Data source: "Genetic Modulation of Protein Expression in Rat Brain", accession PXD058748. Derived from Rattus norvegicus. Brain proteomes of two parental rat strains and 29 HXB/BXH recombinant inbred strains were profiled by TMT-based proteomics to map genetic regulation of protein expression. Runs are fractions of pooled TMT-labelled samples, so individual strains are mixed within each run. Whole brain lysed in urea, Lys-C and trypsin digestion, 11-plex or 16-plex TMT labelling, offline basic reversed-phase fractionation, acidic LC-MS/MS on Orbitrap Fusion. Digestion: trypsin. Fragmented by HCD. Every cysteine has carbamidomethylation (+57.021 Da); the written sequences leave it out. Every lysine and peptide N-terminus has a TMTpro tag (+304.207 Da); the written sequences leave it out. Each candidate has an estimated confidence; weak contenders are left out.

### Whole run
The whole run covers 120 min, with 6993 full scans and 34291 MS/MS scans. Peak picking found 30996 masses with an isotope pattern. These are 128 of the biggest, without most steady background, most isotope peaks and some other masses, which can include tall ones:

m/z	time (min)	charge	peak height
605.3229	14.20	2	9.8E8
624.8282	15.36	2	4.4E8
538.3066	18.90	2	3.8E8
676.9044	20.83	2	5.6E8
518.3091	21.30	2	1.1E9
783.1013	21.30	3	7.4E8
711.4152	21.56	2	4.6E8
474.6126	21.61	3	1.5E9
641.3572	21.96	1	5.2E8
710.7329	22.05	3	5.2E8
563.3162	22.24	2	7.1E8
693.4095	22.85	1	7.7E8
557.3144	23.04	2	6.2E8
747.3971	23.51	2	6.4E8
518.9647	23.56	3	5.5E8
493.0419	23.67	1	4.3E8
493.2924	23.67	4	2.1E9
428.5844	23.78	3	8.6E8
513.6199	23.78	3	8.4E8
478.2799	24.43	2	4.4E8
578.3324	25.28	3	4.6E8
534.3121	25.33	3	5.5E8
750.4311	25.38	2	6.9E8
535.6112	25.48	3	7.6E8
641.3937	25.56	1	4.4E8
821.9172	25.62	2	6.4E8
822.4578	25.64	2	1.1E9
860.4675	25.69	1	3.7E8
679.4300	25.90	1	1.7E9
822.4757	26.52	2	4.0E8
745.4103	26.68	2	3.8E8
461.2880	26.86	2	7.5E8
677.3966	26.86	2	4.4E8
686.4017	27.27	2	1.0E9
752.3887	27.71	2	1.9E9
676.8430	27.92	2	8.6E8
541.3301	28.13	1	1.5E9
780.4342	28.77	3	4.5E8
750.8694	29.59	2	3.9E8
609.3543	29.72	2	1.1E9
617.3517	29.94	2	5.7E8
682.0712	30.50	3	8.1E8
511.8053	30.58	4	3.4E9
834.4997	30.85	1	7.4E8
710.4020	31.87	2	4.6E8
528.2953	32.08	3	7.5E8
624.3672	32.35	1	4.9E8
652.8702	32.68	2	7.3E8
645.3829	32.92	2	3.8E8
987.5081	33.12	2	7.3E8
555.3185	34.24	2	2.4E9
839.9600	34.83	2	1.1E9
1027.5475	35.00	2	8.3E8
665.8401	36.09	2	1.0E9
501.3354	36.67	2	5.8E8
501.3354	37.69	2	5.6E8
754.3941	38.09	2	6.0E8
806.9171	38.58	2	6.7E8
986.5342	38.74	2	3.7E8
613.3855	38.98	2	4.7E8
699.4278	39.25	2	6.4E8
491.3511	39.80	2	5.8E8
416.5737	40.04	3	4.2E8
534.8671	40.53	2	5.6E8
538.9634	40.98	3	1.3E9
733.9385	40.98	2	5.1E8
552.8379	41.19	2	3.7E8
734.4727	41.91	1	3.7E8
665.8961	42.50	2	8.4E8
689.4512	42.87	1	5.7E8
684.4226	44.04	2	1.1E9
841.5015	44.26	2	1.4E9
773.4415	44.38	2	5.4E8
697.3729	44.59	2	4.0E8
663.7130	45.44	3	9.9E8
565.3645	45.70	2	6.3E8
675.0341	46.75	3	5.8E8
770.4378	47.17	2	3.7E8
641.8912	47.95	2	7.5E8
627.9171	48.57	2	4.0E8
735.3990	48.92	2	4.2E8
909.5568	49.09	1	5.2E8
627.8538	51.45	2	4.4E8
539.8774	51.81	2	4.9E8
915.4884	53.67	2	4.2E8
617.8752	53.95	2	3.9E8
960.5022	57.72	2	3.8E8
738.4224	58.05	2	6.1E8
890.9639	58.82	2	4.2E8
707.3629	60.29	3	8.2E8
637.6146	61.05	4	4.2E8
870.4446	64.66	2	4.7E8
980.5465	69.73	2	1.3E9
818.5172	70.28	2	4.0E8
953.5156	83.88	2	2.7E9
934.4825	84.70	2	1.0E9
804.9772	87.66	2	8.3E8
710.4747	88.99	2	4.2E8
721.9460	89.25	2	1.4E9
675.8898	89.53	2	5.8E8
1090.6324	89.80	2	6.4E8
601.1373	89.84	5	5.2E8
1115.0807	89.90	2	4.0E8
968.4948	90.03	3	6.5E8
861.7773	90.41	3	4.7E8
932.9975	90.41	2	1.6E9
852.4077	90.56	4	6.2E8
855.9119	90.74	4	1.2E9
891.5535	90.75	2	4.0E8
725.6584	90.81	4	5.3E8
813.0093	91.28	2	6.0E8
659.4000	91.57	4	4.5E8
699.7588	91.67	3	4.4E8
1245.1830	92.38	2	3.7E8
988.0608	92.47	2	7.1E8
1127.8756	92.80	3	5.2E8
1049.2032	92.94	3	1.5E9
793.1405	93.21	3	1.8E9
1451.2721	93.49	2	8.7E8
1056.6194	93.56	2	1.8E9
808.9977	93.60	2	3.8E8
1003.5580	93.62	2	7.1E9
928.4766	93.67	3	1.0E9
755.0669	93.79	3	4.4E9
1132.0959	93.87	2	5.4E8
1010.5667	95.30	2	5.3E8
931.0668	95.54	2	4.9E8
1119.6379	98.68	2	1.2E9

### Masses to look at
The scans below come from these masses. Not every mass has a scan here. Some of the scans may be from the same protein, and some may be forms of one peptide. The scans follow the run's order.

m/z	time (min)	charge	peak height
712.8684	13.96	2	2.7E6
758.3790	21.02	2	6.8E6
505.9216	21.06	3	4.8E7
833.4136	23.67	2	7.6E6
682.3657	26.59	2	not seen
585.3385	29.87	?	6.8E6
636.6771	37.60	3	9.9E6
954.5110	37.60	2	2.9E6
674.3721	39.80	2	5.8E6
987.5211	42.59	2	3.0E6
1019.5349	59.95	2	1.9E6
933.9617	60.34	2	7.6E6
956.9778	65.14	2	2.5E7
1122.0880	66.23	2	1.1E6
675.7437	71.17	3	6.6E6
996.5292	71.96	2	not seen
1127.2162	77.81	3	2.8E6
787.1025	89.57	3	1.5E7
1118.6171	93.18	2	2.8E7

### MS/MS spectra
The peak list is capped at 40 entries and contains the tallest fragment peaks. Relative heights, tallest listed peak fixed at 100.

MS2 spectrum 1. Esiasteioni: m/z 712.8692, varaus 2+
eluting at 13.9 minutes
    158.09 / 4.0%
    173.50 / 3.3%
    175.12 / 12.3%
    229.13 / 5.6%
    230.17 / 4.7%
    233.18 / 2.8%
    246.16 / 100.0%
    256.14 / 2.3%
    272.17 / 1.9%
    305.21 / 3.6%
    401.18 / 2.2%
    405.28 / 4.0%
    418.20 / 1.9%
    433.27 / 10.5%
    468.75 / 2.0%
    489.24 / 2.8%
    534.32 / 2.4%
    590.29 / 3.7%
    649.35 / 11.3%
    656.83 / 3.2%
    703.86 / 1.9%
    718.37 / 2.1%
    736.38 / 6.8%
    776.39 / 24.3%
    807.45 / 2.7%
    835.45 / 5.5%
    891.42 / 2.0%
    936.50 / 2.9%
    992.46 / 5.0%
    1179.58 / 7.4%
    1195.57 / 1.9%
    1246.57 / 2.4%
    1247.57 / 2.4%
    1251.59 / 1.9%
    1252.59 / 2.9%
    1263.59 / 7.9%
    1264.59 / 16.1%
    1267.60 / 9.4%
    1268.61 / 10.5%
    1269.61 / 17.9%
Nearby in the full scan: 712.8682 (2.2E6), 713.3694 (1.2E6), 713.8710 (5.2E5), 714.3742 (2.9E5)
Sequence: QTDSVTAGDAR
Confidence: confident, 99%
Protein: Cysteine protease (Atg4c, F1M3M0)
Peak assignments:
y1-17: 158.09
y1: 175.12
y2-17: 229.13
y2: 246.16
intact tag: 305.21
y4-17: 401.18
a1: 405.28
y4: 418.20
b1: 433.27
y5: 489.24
b2: 534.32
y6: 590.29
b3: 649.35
prec-18^2: 703.86
b4-18: 718.37
b4: 736.38
y8: 776.39
a5: 807.45
b5: 835.45
y9: 891.42
b6: 936.50
y10: 992.46
b9: 1179.58

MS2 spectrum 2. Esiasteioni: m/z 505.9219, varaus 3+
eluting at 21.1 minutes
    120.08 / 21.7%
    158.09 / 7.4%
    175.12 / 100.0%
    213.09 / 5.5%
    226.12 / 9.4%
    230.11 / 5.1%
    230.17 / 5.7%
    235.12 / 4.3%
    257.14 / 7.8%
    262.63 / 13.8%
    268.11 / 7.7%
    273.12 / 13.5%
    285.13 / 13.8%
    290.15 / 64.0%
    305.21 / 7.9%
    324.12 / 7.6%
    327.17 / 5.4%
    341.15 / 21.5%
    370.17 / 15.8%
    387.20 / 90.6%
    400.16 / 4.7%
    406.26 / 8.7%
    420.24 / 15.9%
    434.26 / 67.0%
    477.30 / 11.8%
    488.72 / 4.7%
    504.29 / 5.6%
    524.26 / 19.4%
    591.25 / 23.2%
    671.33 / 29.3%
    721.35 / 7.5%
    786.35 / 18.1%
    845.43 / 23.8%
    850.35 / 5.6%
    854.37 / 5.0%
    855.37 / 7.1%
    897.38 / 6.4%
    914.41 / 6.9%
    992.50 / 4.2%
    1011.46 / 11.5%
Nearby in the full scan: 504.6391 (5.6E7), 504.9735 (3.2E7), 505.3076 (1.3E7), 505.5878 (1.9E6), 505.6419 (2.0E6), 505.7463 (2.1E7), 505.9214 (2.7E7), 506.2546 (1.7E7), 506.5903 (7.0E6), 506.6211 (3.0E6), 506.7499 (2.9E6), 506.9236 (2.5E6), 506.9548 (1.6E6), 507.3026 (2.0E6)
Sequence: EAPQDFHPDR
Confidence: confident, 99%
Protein: Filamin A (Flna, A0A8I5ZV49)
Peak assignments:
imm(F): 120.08
y1-17: 158.09
y1: 175.12
internal PD: 213.09
internal PQ: 226.12
internal HP: 235.12
internal FH-28: 257.14
y4^2: 262.63
y2-17: 273.12
internal FH: 285.13
y2: 290.15
intact tag: 305.21
internal PQD: 341.15
y3-17: 370.17
y3: 387.20
internal DFH: 400.16
a1: 406.26
b1: 434.26
a2: 477.30
y4: 524.26
y5: 671.33
y6: 786.35
b5: 845.43
y7-17: 897.38
y7: 914.41
b6: 992.50
y8: 1011.46

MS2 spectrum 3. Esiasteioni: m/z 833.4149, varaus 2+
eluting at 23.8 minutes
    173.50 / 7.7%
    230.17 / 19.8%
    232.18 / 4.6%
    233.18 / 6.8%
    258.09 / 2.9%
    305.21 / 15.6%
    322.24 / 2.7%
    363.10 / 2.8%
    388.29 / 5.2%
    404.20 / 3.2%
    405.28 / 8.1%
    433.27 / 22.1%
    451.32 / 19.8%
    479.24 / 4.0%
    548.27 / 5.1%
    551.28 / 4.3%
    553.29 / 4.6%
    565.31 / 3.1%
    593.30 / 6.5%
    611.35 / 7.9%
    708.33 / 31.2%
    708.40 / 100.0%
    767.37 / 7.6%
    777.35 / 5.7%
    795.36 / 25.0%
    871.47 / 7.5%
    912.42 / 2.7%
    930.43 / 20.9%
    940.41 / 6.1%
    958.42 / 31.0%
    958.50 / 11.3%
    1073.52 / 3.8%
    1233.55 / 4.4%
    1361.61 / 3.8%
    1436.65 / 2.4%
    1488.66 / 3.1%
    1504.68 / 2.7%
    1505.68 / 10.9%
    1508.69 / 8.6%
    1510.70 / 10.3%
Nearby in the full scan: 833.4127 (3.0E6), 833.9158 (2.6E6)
Sequence: QCDSYPCK
Confidence: confident, 99%
Protein: Neurexin-3 (Nrxn3, Q07310)
Peak assignments:
internal PC: 258.09
intact tag: 305.21
internal CDS: 363.10
a1: 405.28
b1: 433.27
y1: 451.32
a2: 565.31
b2: 593.30
y2: 611.35
b3: 708.33
y3: 708.40
a4: 767.37
b4-18: 777.35
b4: 795.36
y4: 871.47
a5: 930.43
b5-18: 940.41
b5: 958.42
y5: 958.50
y6: 1073.52
y7: 1233.55

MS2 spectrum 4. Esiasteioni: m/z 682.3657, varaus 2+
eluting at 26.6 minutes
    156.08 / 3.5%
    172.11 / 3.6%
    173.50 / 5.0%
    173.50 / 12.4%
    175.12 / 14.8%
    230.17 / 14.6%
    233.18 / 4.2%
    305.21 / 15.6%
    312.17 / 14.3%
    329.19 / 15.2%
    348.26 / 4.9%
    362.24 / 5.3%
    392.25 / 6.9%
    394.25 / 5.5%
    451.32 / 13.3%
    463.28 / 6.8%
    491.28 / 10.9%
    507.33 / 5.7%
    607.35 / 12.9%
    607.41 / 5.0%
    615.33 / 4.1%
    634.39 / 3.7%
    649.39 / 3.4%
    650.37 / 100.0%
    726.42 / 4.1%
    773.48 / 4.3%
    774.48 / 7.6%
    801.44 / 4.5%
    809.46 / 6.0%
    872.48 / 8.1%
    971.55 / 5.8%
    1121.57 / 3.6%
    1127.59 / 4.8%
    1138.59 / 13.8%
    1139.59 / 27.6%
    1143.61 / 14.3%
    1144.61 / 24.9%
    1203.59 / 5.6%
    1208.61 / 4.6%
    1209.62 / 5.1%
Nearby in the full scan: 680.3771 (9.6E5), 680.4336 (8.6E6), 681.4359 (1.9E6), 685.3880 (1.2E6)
Sequence: GEM(+15.99)GLGAVPGR
Confidence: probable, 90%
Protein: Putative hydroxypyruvate isomerase (Hyi, F1LZJ4)
Peak assignments:
y1: 175.12
intact tag: 305.21
y3-17: 312.17
y3: 329.19
b1: 362.24
a2: 463.28
b2: 491.28
prec-64^2: 650.37
y8: 726.42
b6-64: 801.44
y9-64: 809.46
b7-64: 872.48
b8-64: 971.55

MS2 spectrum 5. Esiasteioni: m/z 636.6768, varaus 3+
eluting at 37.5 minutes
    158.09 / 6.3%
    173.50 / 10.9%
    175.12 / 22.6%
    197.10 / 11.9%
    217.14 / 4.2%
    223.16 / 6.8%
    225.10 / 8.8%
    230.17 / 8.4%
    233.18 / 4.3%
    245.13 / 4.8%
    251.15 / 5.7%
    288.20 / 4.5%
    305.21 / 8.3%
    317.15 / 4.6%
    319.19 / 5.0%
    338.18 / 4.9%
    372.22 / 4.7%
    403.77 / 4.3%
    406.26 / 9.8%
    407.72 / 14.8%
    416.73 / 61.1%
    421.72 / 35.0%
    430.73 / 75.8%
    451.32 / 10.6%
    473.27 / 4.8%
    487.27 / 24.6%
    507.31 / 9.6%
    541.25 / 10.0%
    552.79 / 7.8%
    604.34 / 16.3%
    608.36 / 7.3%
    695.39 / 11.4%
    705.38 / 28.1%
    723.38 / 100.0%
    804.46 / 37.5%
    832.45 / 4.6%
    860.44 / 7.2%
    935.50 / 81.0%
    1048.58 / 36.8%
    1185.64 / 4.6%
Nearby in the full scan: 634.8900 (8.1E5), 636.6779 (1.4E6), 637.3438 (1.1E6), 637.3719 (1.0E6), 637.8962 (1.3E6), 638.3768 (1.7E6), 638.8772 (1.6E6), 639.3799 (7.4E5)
Sequence: TTESHLMVTSQTLR
Confidence: confident, 99%
Protein: DCC-interacting protein 13-beta (Appl2, B4F779)
Peak assignments:
y1-17: 158.09
y1: 175.12
internal SH-28: 197.10
internal LM-28: 217.14
internal HL-28: 223.16
internal SH: 225.10
internal LM: 245.13
internal HL: 251.15
y2: 288.20
intact tag: 305.21
internal TSQ: 317.15
internal SHL: 338.18
y3-17: 372.22
b1: 406.26
b5-18^2: 421.72
b5^2: 430.73
b6^2: 487.27
b2: 507.31
b7^2: 552.79
y5: 604.34
a3: 608.36
a4: 695.39
y6: 705.38
b4: 723.38
y7: 804.46
a5: 832.45
b5: 860.44
y8: 935.50
y9: 1048.58
y10: 1185.64

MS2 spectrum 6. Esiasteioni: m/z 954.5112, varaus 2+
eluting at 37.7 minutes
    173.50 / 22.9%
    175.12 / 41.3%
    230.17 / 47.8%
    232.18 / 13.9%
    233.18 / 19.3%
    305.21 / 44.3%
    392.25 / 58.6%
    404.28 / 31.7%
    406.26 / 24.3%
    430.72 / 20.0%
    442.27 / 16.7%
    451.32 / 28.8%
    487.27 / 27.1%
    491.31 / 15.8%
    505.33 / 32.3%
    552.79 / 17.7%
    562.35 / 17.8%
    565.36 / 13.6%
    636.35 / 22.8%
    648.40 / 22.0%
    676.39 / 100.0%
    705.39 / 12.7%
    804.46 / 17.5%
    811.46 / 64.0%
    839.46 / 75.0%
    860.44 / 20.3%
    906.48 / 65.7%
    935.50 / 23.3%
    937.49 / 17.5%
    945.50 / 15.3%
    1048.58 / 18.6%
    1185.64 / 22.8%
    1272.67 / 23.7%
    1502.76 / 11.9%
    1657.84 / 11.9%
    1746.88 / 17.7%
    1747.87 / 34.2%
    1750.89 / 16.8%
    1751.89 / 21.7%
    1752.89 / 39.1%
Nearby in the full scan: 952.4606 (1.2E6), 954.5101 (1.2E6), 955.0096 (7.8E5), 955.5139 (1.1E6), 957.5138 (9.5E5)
The same neutral mass as scan 5, at another charge and at about the same time. Shared peaks include scan 5's b5, b7^2, y1, y6, y7, y8, y9 and y10.
Sequence: TTESHLMVTSQTLR
Confidence: confident, 99%
Protein: DCC-interacting protein 13-beta (Appl2, B4F779)
Peak assignments:
y1: 175.12
intact tag: 305.21
b1: 406.26
b7^2: 552.79
b3: 636.35
y6: 705.39
y7: 804.46
b5: 860.44
y8: 935.50
prec-18^2: 945.50
y9: 1048.58
y10: 1185.64
y11: 1272.67
y13: 1502.76

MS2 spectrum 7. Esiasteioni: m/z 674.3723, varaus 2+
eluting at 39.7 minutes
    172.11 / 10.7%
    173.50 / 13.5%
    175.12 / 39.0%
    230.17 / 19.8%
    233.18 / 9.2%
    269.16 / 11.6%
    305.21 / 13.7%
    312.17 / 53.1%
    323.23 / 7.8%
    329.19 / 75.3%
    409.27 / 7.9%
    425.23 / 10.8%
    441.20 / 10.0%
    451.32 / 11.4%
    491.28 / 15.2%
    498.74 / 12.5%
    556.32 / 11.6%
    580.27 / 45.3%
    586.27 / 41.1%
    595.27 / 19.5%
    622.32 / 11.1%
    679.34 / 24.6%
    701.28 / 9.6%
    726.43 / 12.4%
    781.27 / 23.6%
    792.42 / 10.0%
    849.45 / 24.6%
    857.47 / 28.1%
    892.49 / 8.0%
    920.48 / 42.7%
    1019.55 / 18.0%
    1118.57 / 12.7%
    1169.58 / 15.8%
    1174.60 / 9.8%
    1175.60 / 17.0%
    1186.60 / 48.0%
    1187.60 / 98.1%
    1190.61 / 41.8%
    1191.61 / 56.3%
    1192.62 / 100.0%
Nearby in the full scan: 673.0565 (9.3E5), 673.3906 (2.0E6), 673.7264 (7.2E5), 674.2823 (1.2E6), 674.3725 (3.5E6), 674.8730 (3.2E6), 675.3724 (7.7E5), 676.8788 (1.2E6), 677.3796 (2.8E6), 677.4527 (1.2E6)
Compared with scan 4, this peptide measures about 15.99 Da lighter. Shared peaks include that scan's b2, y1, y3 and y8.
Sequence: GEMGLGAVPGR
Confidence: confident, 99%
Protein: Putative hydroxypyruvate isomerase (Hyi, F1LZJ4)
Peak assignments:
y1: 175.12
intact tag: 305.21
y3-17: 312.17
y3: 329.19
b2: 491.28
y6: 556.32
b3: 622.32
b4: 679.34
y8: 726.43
b5: 792.42
b6: 849.45
y9: 857.47
a7: 892.49
b7: 920.48
b8: 1019.55

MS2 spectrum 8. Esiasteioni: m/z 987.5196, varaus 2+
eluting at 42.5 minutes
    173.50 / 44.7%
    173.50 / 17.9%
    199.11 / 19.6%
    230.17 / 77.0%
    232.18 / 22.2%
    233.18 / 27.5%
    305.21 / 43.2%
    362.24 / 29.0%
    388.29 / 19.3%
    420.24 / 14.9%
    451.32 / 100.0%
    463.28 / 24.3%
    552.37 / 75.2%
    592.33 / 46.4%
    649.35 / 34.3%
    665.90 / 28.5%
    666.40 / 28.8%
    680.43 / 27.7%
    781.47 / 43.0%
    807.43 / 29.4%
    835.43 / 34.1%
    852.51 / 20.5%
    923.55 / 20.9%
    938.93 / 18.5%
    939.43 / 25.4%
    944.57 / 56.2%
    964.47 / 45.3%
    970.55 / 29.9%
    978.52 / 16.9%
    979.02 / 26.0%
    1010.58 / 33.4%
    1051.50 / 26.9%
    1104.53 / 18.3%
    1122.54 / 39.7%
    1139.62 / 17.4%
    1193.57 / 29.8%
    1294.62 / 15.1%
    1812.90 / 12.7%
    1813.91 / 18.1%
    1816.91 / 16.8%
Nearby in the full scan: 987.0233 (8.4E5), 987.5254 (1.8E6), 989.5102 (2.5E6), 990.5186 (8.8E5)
Sequence: GTEGWESAATQTK
Confidence: confident, 99%
Protein: Trinucleotide repeat containing adaptor 6B (Tnrc6b, A0A0G2K6R0)
Peak assignments:
intact tag: 305.21
b1: 362.24
y1: 451.32
b2: 463.28
y2: 552.37
b3: 592.33
b4: 649.35
y3: 680.43
y4: 781.47
a5: 807.43
b5: 835.43
y5: 852.51
y6: 923.55
b6: 964.47
prec-18^2: 978.52
prec-17^2: 979.02
y7: 1010.58
b7: 1051.50
b8-18: 1104.53
b8: 1122.54
y8: 1139.62
b9: 1193.57
b10: 1294.62

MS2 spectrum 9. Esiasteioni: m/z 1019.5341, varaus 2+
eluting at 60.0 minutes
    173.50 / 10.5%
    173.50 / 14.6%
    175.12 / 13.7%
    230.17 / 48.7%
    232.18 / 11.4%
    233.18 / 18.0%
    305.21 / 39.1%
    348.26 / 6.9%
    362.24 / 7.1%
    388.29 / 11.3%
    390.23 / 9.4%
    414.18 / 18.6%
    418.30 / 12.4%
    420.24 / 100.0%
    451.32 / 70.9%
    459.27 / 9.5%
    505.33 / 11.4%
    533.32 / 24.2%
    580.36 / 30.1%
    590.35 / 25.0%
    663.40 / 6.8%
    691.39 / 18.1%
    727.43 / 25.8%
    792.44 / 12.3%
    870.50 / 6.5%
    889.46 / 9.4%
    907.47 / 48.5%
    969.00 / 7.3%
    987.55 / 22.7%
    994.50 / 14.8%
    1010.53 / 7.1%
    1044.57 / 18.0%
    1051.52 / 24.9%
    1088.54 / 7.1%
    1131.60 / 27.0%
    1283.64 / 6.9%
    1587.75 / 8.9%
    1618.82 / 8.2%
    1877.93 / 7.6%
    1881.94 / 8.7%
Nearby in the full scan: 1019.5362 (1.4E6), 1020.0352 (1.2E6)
Sequence: DLGTTDSGPYFEK
Confidence: confident, 99%
Protein: Trinucleotide repeat containing adaptor 6B (Tnrc6b, A0A0G2K6R0)
Peak assignments:
intact tag: 305.21
b1: 420.24
y1: 451.32
a2: 505.33
b2: 533.32
y2: 580.36
b3: 590.35
a4: 663.40
b4: 691.39
y3: 727.43
b5: 792.44
b6-18: 889.46
b6: 907.47
y5: 987.55
b7: 994.50
prec-18^2: 1010.53
y6: 1044.57
b8: 1051.52
y7: 1131.60
b12: 1587.75
y12: 1618.82

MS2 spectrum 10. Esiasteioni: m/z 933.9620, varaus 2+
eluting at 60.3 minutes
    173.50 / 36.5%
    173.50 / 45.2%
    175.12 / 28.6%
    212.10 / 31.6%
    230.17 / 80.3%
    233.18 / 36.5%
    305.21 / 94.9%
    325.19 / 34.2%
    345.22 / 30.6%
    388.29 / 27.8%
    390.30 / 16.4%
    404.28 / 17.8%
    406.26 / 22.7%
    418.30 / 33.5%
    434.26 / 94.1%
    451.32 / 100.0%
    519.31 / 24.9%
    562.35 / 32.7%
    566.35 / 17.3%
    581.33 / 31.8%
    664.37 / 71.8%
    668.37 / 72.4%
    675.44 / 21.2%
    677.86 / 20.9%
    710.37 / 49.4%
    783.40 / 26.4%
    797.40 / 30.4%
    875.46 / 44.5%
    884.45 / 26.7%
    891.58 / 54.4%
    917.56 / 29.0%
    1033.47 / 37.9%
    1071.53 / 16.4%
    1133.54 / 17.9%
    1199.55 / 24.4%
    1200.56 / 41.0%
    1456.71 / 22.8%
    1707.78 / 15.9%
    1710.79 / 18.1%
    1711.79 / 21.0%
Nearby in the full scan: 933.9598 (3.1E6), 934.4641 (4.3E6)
Sequence: EFESWTDGCK
Confidence: confident, 99%
Protein: Protein kinase C-binding protein NELL2 (Nell2, Q62918)
Peak assignments:
intact tag: 305.21
a1: 406.26
b1: 434.26
y1: 451.32
b2: 581.33
y3: 668.37
b3: 710.37
y4: 783.40
b4: 797.40
y5: 884.45
b7: 1199.55

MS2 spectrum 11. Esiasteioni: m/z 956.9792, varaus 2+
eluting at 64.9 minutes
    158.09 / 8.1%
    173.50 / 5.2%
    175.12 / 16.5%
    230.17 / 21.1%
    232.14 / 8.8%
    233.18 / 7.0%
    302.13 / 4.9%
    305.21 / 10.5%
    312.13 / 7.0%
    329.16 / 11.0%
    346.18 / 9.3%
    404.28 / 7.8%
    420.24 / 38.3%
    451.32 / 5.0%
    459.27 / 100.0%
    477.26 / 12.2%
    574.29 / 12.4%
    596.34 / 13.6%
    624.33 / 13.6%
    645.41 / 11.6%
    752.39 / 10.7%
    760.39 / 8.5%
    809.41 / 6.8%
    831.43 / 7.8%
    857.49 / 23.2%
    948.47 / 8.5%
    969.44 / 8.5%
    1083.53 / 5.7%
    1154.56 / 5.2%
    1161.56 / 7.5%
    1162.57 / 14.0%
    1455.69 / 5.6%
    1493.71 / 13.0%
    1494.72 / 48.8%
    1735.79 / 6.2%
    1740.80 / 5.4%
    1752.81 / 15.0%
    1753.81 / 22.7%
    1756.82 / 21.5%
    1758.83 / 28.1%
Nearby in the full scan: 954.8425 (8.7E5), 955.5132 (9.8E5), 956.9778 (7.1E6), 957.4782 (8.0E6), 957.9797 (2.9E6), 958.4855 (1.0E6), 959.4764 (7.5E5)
Sequence: DGFQGCLASVDLNGR
Confidence: confident, 99%
Protein: Neurexin-3 (Nrxn3, Q07310) (or a close relative)
Peak assignments:
y1-17: 158.09
y1: 175.12
y2: 232.14
internal SVD: 302.13
intact tag: 305.21
y3-17: 329.16
y3: 346.18
b1: 420.24
y4: 459.27
b2: 477.26
y5: 574.29
a3: 596.34
b3: 624.33
b4: 752.39
y7: 760.39
b5: 809.41
y8: 831.43
prec-17^2: 948.47
b6: 969.44
y11: 1161.56
y14: 1493.71

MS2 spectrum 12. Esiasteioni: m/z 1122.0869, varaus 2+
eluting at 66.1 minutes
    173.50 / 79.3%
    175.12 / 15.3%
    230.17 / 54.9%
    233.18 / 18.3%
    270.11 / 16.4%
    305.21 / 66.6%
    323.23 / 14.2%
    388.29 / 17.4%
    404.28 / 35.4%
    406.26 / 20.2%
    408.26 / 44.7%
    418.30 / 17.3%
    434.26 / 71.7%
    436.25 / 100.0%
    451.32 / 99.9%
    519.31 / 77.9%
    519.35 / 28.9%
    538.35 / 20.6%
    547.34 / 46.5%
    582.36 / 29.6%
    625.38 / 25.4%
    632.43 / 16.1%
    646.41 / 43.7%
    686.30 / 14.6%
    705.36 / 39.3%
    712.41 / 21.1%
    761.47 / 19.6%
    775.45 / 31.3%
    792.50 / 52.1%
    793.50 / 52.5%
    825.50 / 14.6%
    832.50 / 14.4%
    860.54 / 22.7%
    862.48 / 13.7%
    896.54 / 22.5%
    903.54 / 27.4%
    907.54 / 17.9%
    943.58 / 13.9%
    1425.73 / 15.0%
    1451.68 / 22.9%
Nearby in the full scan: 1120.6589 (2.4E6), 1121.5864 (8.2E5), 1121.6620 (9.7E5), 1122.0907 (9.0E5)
Sequence: MPGDLSTDPEALSSSK
Confidence: confident, 99%
Protein: Kinase non-catalytic C-lobe domain-containing protein 1 (Kndc1, D4A8Q2)
Peak assignments:
internal PGD: 270.11
intact tag: 305.21
a1: 408.26
b1: 436.25
y1: 451.32
y2: 538.35
y3: 625.38
b4: 705.36
y4: 712.41
y5: 825.50
y6: 896.54
y11: 1425.73

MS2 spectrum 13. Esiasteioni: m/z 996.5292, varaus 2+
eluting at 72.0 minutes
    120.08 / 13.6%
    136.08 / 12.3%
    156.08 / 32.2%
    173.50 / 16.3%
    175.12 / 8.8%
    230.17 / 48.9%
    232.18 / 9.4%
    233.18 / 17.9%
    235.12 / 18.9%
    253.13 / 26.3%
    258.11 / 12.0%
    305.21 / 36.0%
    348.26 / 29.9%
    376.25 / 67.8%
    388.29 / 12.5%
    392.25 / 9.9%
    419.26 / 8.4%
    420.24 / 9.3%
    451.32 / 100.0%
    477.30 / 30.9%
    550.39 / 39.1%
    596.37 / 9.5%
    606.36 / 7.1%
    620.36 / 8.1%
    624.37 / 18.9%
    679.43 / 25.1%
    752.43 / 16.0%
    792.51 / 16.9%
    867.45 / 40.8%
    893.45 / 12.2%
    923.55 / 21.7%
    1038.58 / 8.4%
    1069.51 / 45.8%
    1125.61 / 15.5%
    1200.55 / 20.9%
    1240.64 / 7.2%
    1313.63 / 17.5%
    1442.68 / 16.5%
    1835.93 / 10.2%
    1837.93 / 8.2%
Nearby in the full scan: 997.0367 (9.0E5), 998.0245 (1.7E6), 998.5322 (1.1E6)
Sequence: ATFQDSDMLEVK
Confidence: confident, 99%
Protein: Dihydroorotate dehydrogenase (quinone), mitochondrial (Dhodh, Q63707)
Peak assignments:
imm(F): 120.08
intact tag: 305.21
a1: 348.26
b1: 376.25
y1: 451.32
b2: 477.30
y2: 550.39
a3: 596.37
b3-18: 606.36
b3: 624.37
y3: 679.43
b4: 752.43
y4: 792.51
b5: 867.45
y5: 923.55
y6: 1038.58
b7: 1069.51
y7: 1125.61
b8: 1200.55
y8: 1240.64
b9: 1313.63
b10: 1442.68

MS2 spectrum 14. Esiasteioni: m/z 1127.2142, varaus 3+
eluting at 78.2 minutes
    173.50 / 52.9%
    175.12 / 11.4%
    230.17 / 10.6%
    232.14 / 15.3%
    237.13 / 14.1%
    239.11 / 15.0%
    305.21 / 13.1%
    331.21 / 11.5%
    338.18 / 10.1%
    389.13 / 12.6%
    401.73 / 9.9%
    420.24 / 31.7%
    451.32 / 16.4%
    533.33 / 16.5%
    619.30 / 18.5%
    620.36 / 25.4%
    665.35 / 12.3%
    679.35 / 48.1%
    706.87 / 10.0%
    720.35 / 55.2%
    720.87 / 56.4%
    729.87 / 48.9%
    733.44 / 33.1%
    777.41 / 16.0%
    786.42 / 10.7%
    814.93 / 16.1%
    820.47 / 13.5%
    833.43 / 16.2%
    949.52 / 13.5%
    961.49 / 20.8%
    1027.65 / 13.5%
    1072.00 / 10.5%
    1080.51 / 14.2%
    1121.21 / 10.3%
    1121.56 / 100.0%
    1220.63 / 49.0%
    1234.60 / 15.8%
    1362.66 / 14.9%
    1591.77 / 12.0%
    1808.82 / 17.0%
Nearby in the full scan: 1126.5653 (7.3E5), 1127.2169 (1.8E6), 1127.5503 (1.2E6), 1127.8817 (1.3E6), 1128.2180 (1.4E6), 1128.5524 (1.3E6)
Sequence: DLSLSEGDVHTLGCGTAQCLQITCQVGR
Confidence: confident, 99%
Protein: Integrin subunit alpha V (Itgav, F1LZX9)
Peak assignments:
y1: 175.12
y2: 232.14
internal VH: 237.13
internal HT: 239.11
intact tag: 305.21
y3: 331.21
internal VHT: 338.18
internal SEGD: 389.13
b1: 420.24
b2: 533.33
y5: 619.30
b3: 620.36
b10^2: 679.35
y6: 720.35
b11-18^2: 720.87
b11^2: 729.87
b4: 733.44
b12-18^2: 777.41
b12^2: 786.42
b13^2: 814.93
b5: 820.47
y7: 833.43
b6: 949.52
y8: 961.49
y19-17^2: 1072.00
y19^2: 1080.51
prec-18^3: 1121.21
b8: 1121.56
b9: 1220.63
y10: 1234.60
y11: 1362.66
y14: 1591.77
y16: 1808.82

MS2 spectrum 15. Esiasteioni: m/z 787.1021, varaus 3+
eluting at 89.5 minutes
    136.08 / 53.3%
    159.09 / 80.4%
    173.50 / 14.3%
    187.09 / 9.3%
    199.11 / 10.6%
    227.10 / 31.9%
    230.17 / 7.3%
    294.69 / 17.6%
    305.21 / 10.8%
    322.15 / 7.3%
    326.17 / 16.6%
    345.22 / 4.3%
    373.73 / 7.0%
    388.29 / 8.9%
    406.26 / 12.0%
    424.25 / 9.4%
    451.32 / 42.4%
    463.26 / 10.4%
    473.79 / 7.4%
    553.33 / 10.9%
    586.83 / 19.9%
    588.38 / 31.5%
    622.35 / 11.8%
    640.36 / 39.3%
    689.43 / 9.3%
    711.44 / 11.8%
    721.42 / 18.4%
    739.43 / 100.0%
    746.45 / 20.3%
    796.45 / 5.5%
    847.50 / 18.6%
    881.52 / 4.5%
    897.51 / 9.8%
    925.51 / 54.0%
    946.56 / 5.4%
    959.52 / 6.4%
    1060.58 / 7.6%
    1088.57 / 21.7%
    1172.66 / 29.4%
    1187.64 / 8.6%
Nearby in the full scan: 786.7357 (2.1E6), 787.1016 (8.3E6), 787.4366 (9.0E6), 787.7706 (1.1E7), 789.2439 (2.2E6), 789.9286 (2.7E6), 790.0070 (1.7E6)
Sequence: TFSVWYVPEVTGTHK
Confidence: confident, 99%
Protein: Filamin A (Flna, A0A8I5ZV49)
Peak assignments:
imm(Y): 136.08
imm(W): 159.09
internal PE-28: 199.11
internal PE: 227.10
y2^2: 294.69
intact tag: 305.21
internal VPE: 326.17
y3^2: 345.22
y4^2: 373.73
b1: 406.26
y5^2: 424.25
y1: 451.32
y6^2: 473.79
b2: 553.33
y8^2: 586.83
y2: 588.38
b3-18: 622.35
b3: 640.36
y3: 689.43
a4: 711.44
b4-18: 721.42
b4: 739.43
y4: 746.45
y5: 847.50
a5: 897.51
b5: 925.51
y6: 946.56
a6: 1060.58
b6: 1088.57
y8: 1172.66
b7: 1187.64

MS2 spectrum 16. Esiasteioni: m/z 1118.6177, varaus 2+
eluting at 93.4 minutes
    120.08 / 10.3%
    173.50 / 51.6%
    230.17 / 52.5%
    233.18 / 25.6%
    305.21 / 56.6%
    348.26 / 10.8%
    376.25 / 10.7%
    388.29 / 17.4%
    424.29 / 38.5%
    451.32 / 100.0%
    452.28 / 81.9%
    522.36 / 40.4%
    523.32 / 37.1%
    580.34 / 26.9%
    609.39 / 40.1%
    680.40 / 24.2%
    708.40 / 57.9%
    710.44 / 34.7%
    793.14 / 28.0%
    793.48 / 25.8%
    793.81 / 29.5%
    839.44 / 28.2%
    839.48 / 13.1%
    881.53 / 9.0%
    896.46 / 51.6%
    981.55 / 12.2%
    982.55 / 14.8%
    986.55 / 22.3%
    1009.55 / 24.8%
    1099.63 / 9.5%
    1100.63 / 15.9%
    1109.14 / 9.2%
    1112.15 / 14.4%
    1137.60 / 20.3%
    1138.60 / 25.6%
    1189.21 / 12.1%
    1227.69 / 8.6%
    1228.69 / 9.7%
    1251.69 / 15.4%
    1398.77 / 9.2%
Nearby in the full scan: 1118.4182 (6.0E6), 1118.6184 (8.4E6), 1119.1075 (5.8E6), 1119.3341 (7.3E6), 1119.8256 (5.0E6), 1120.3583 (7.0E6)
Sequence: FAGQMGIQLFETSAK
Confidence: confident, 99%
Protein: Ras-related protein Rab-35 (Rab35, Q5U316)
Peak assignments:
imm(F): 120.08
intact tag: 305.21
a1: 424.29
y1: 451.32
b1: 452.28
y2: 522.36
b2: 523.32
b3: 580.34
y3: 609.39
a4: 680.40
b4: 708.40
y4: 710.44
b5: 839.44
y5: 839.48
b6: 896.46
a7: 981.55
a7+i: 982.55
y6: 986.55
b7: 1009.55
y7: 1099.63
b8: 1137.60
b8+i: 1138.60
y8: 1227.69
y8+i: 1228.69

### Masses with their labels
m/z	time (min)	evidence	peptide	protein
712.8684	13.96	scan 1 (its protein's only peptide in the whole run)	QTDSVTAGDAR	Atg4c (rests on one peptide)
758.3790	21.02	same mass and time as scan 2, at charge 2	EAPQDFHPDR	Flna
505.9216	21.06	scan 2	EAPQDFHPDR	Flna
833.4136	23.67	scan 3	QCDSYPCK	Nrxn3
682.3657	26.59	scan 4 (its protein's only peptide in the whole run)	GEM(+15.99)GLGAVPGR	Hyi (rests on one peptide)
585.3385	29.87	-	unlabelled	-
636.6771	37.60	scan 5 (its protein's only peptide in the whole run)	TTESHLMVTSQTLR	Appl2 (rests on one peptide)
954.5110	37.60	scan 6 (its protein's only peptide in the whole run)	TTESHLMVTSQTLR	Appl2 (rests on one peptide)
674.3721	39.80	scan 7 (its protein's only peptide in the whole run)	GEMGLGAVPGR	Hyi (rests on one peptide)
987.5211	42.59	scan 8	GTEGWESAATQTK	Tnrc6b
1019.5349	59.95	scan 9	DLGTTDSGPYFEK	Tnrc6b
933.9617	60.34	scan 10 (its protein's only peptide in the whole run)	EFESWTDGCK	Nell2 (rests on one peptide)
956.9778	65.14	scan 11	DGFQGCLASVDLNGR	Nrxn3 (or a close relative)
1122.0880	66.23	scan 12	MPGDLSTDPEALSSSK	Kndc1
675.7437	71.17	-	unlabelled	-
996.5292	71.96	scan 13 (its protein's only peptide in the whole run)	ATFQDSDMLEVK	Dhodh (rests on one peptide)
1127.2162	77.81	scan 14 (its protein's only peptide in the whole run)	DLSLSEGDVHTLGCGTAQCLQITCQVGR	Itgav (rests on one peptide)
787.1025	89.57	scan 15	TFSVWYVPEVTGTHK	Flna
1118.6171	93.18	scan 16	FAGQMGIQLFETSAK	Rab35

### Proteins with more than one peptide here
- Scans 2 and 15: 2 peptides of Filamin A (Flna, A0A8I5ZV49). These scans cover residues 341-355 and 665-674 of its 2647 residues.
- Scans 3 and 11: 2 peptides of Neurexin-3 (Nrxn3, Q07310). These scans cover residues 650-657 and 1017-1031 of its 1578 residues. 1 of the peptides could also come from a close relative.
- Scans 8 and 9: 2 peptides of Trinucleotide repeat containing adaptor 6B (Tnrc6b, A0A0G2K6R0). These scans cover residues 685-697 and 1154-1166 of its 1875 residues.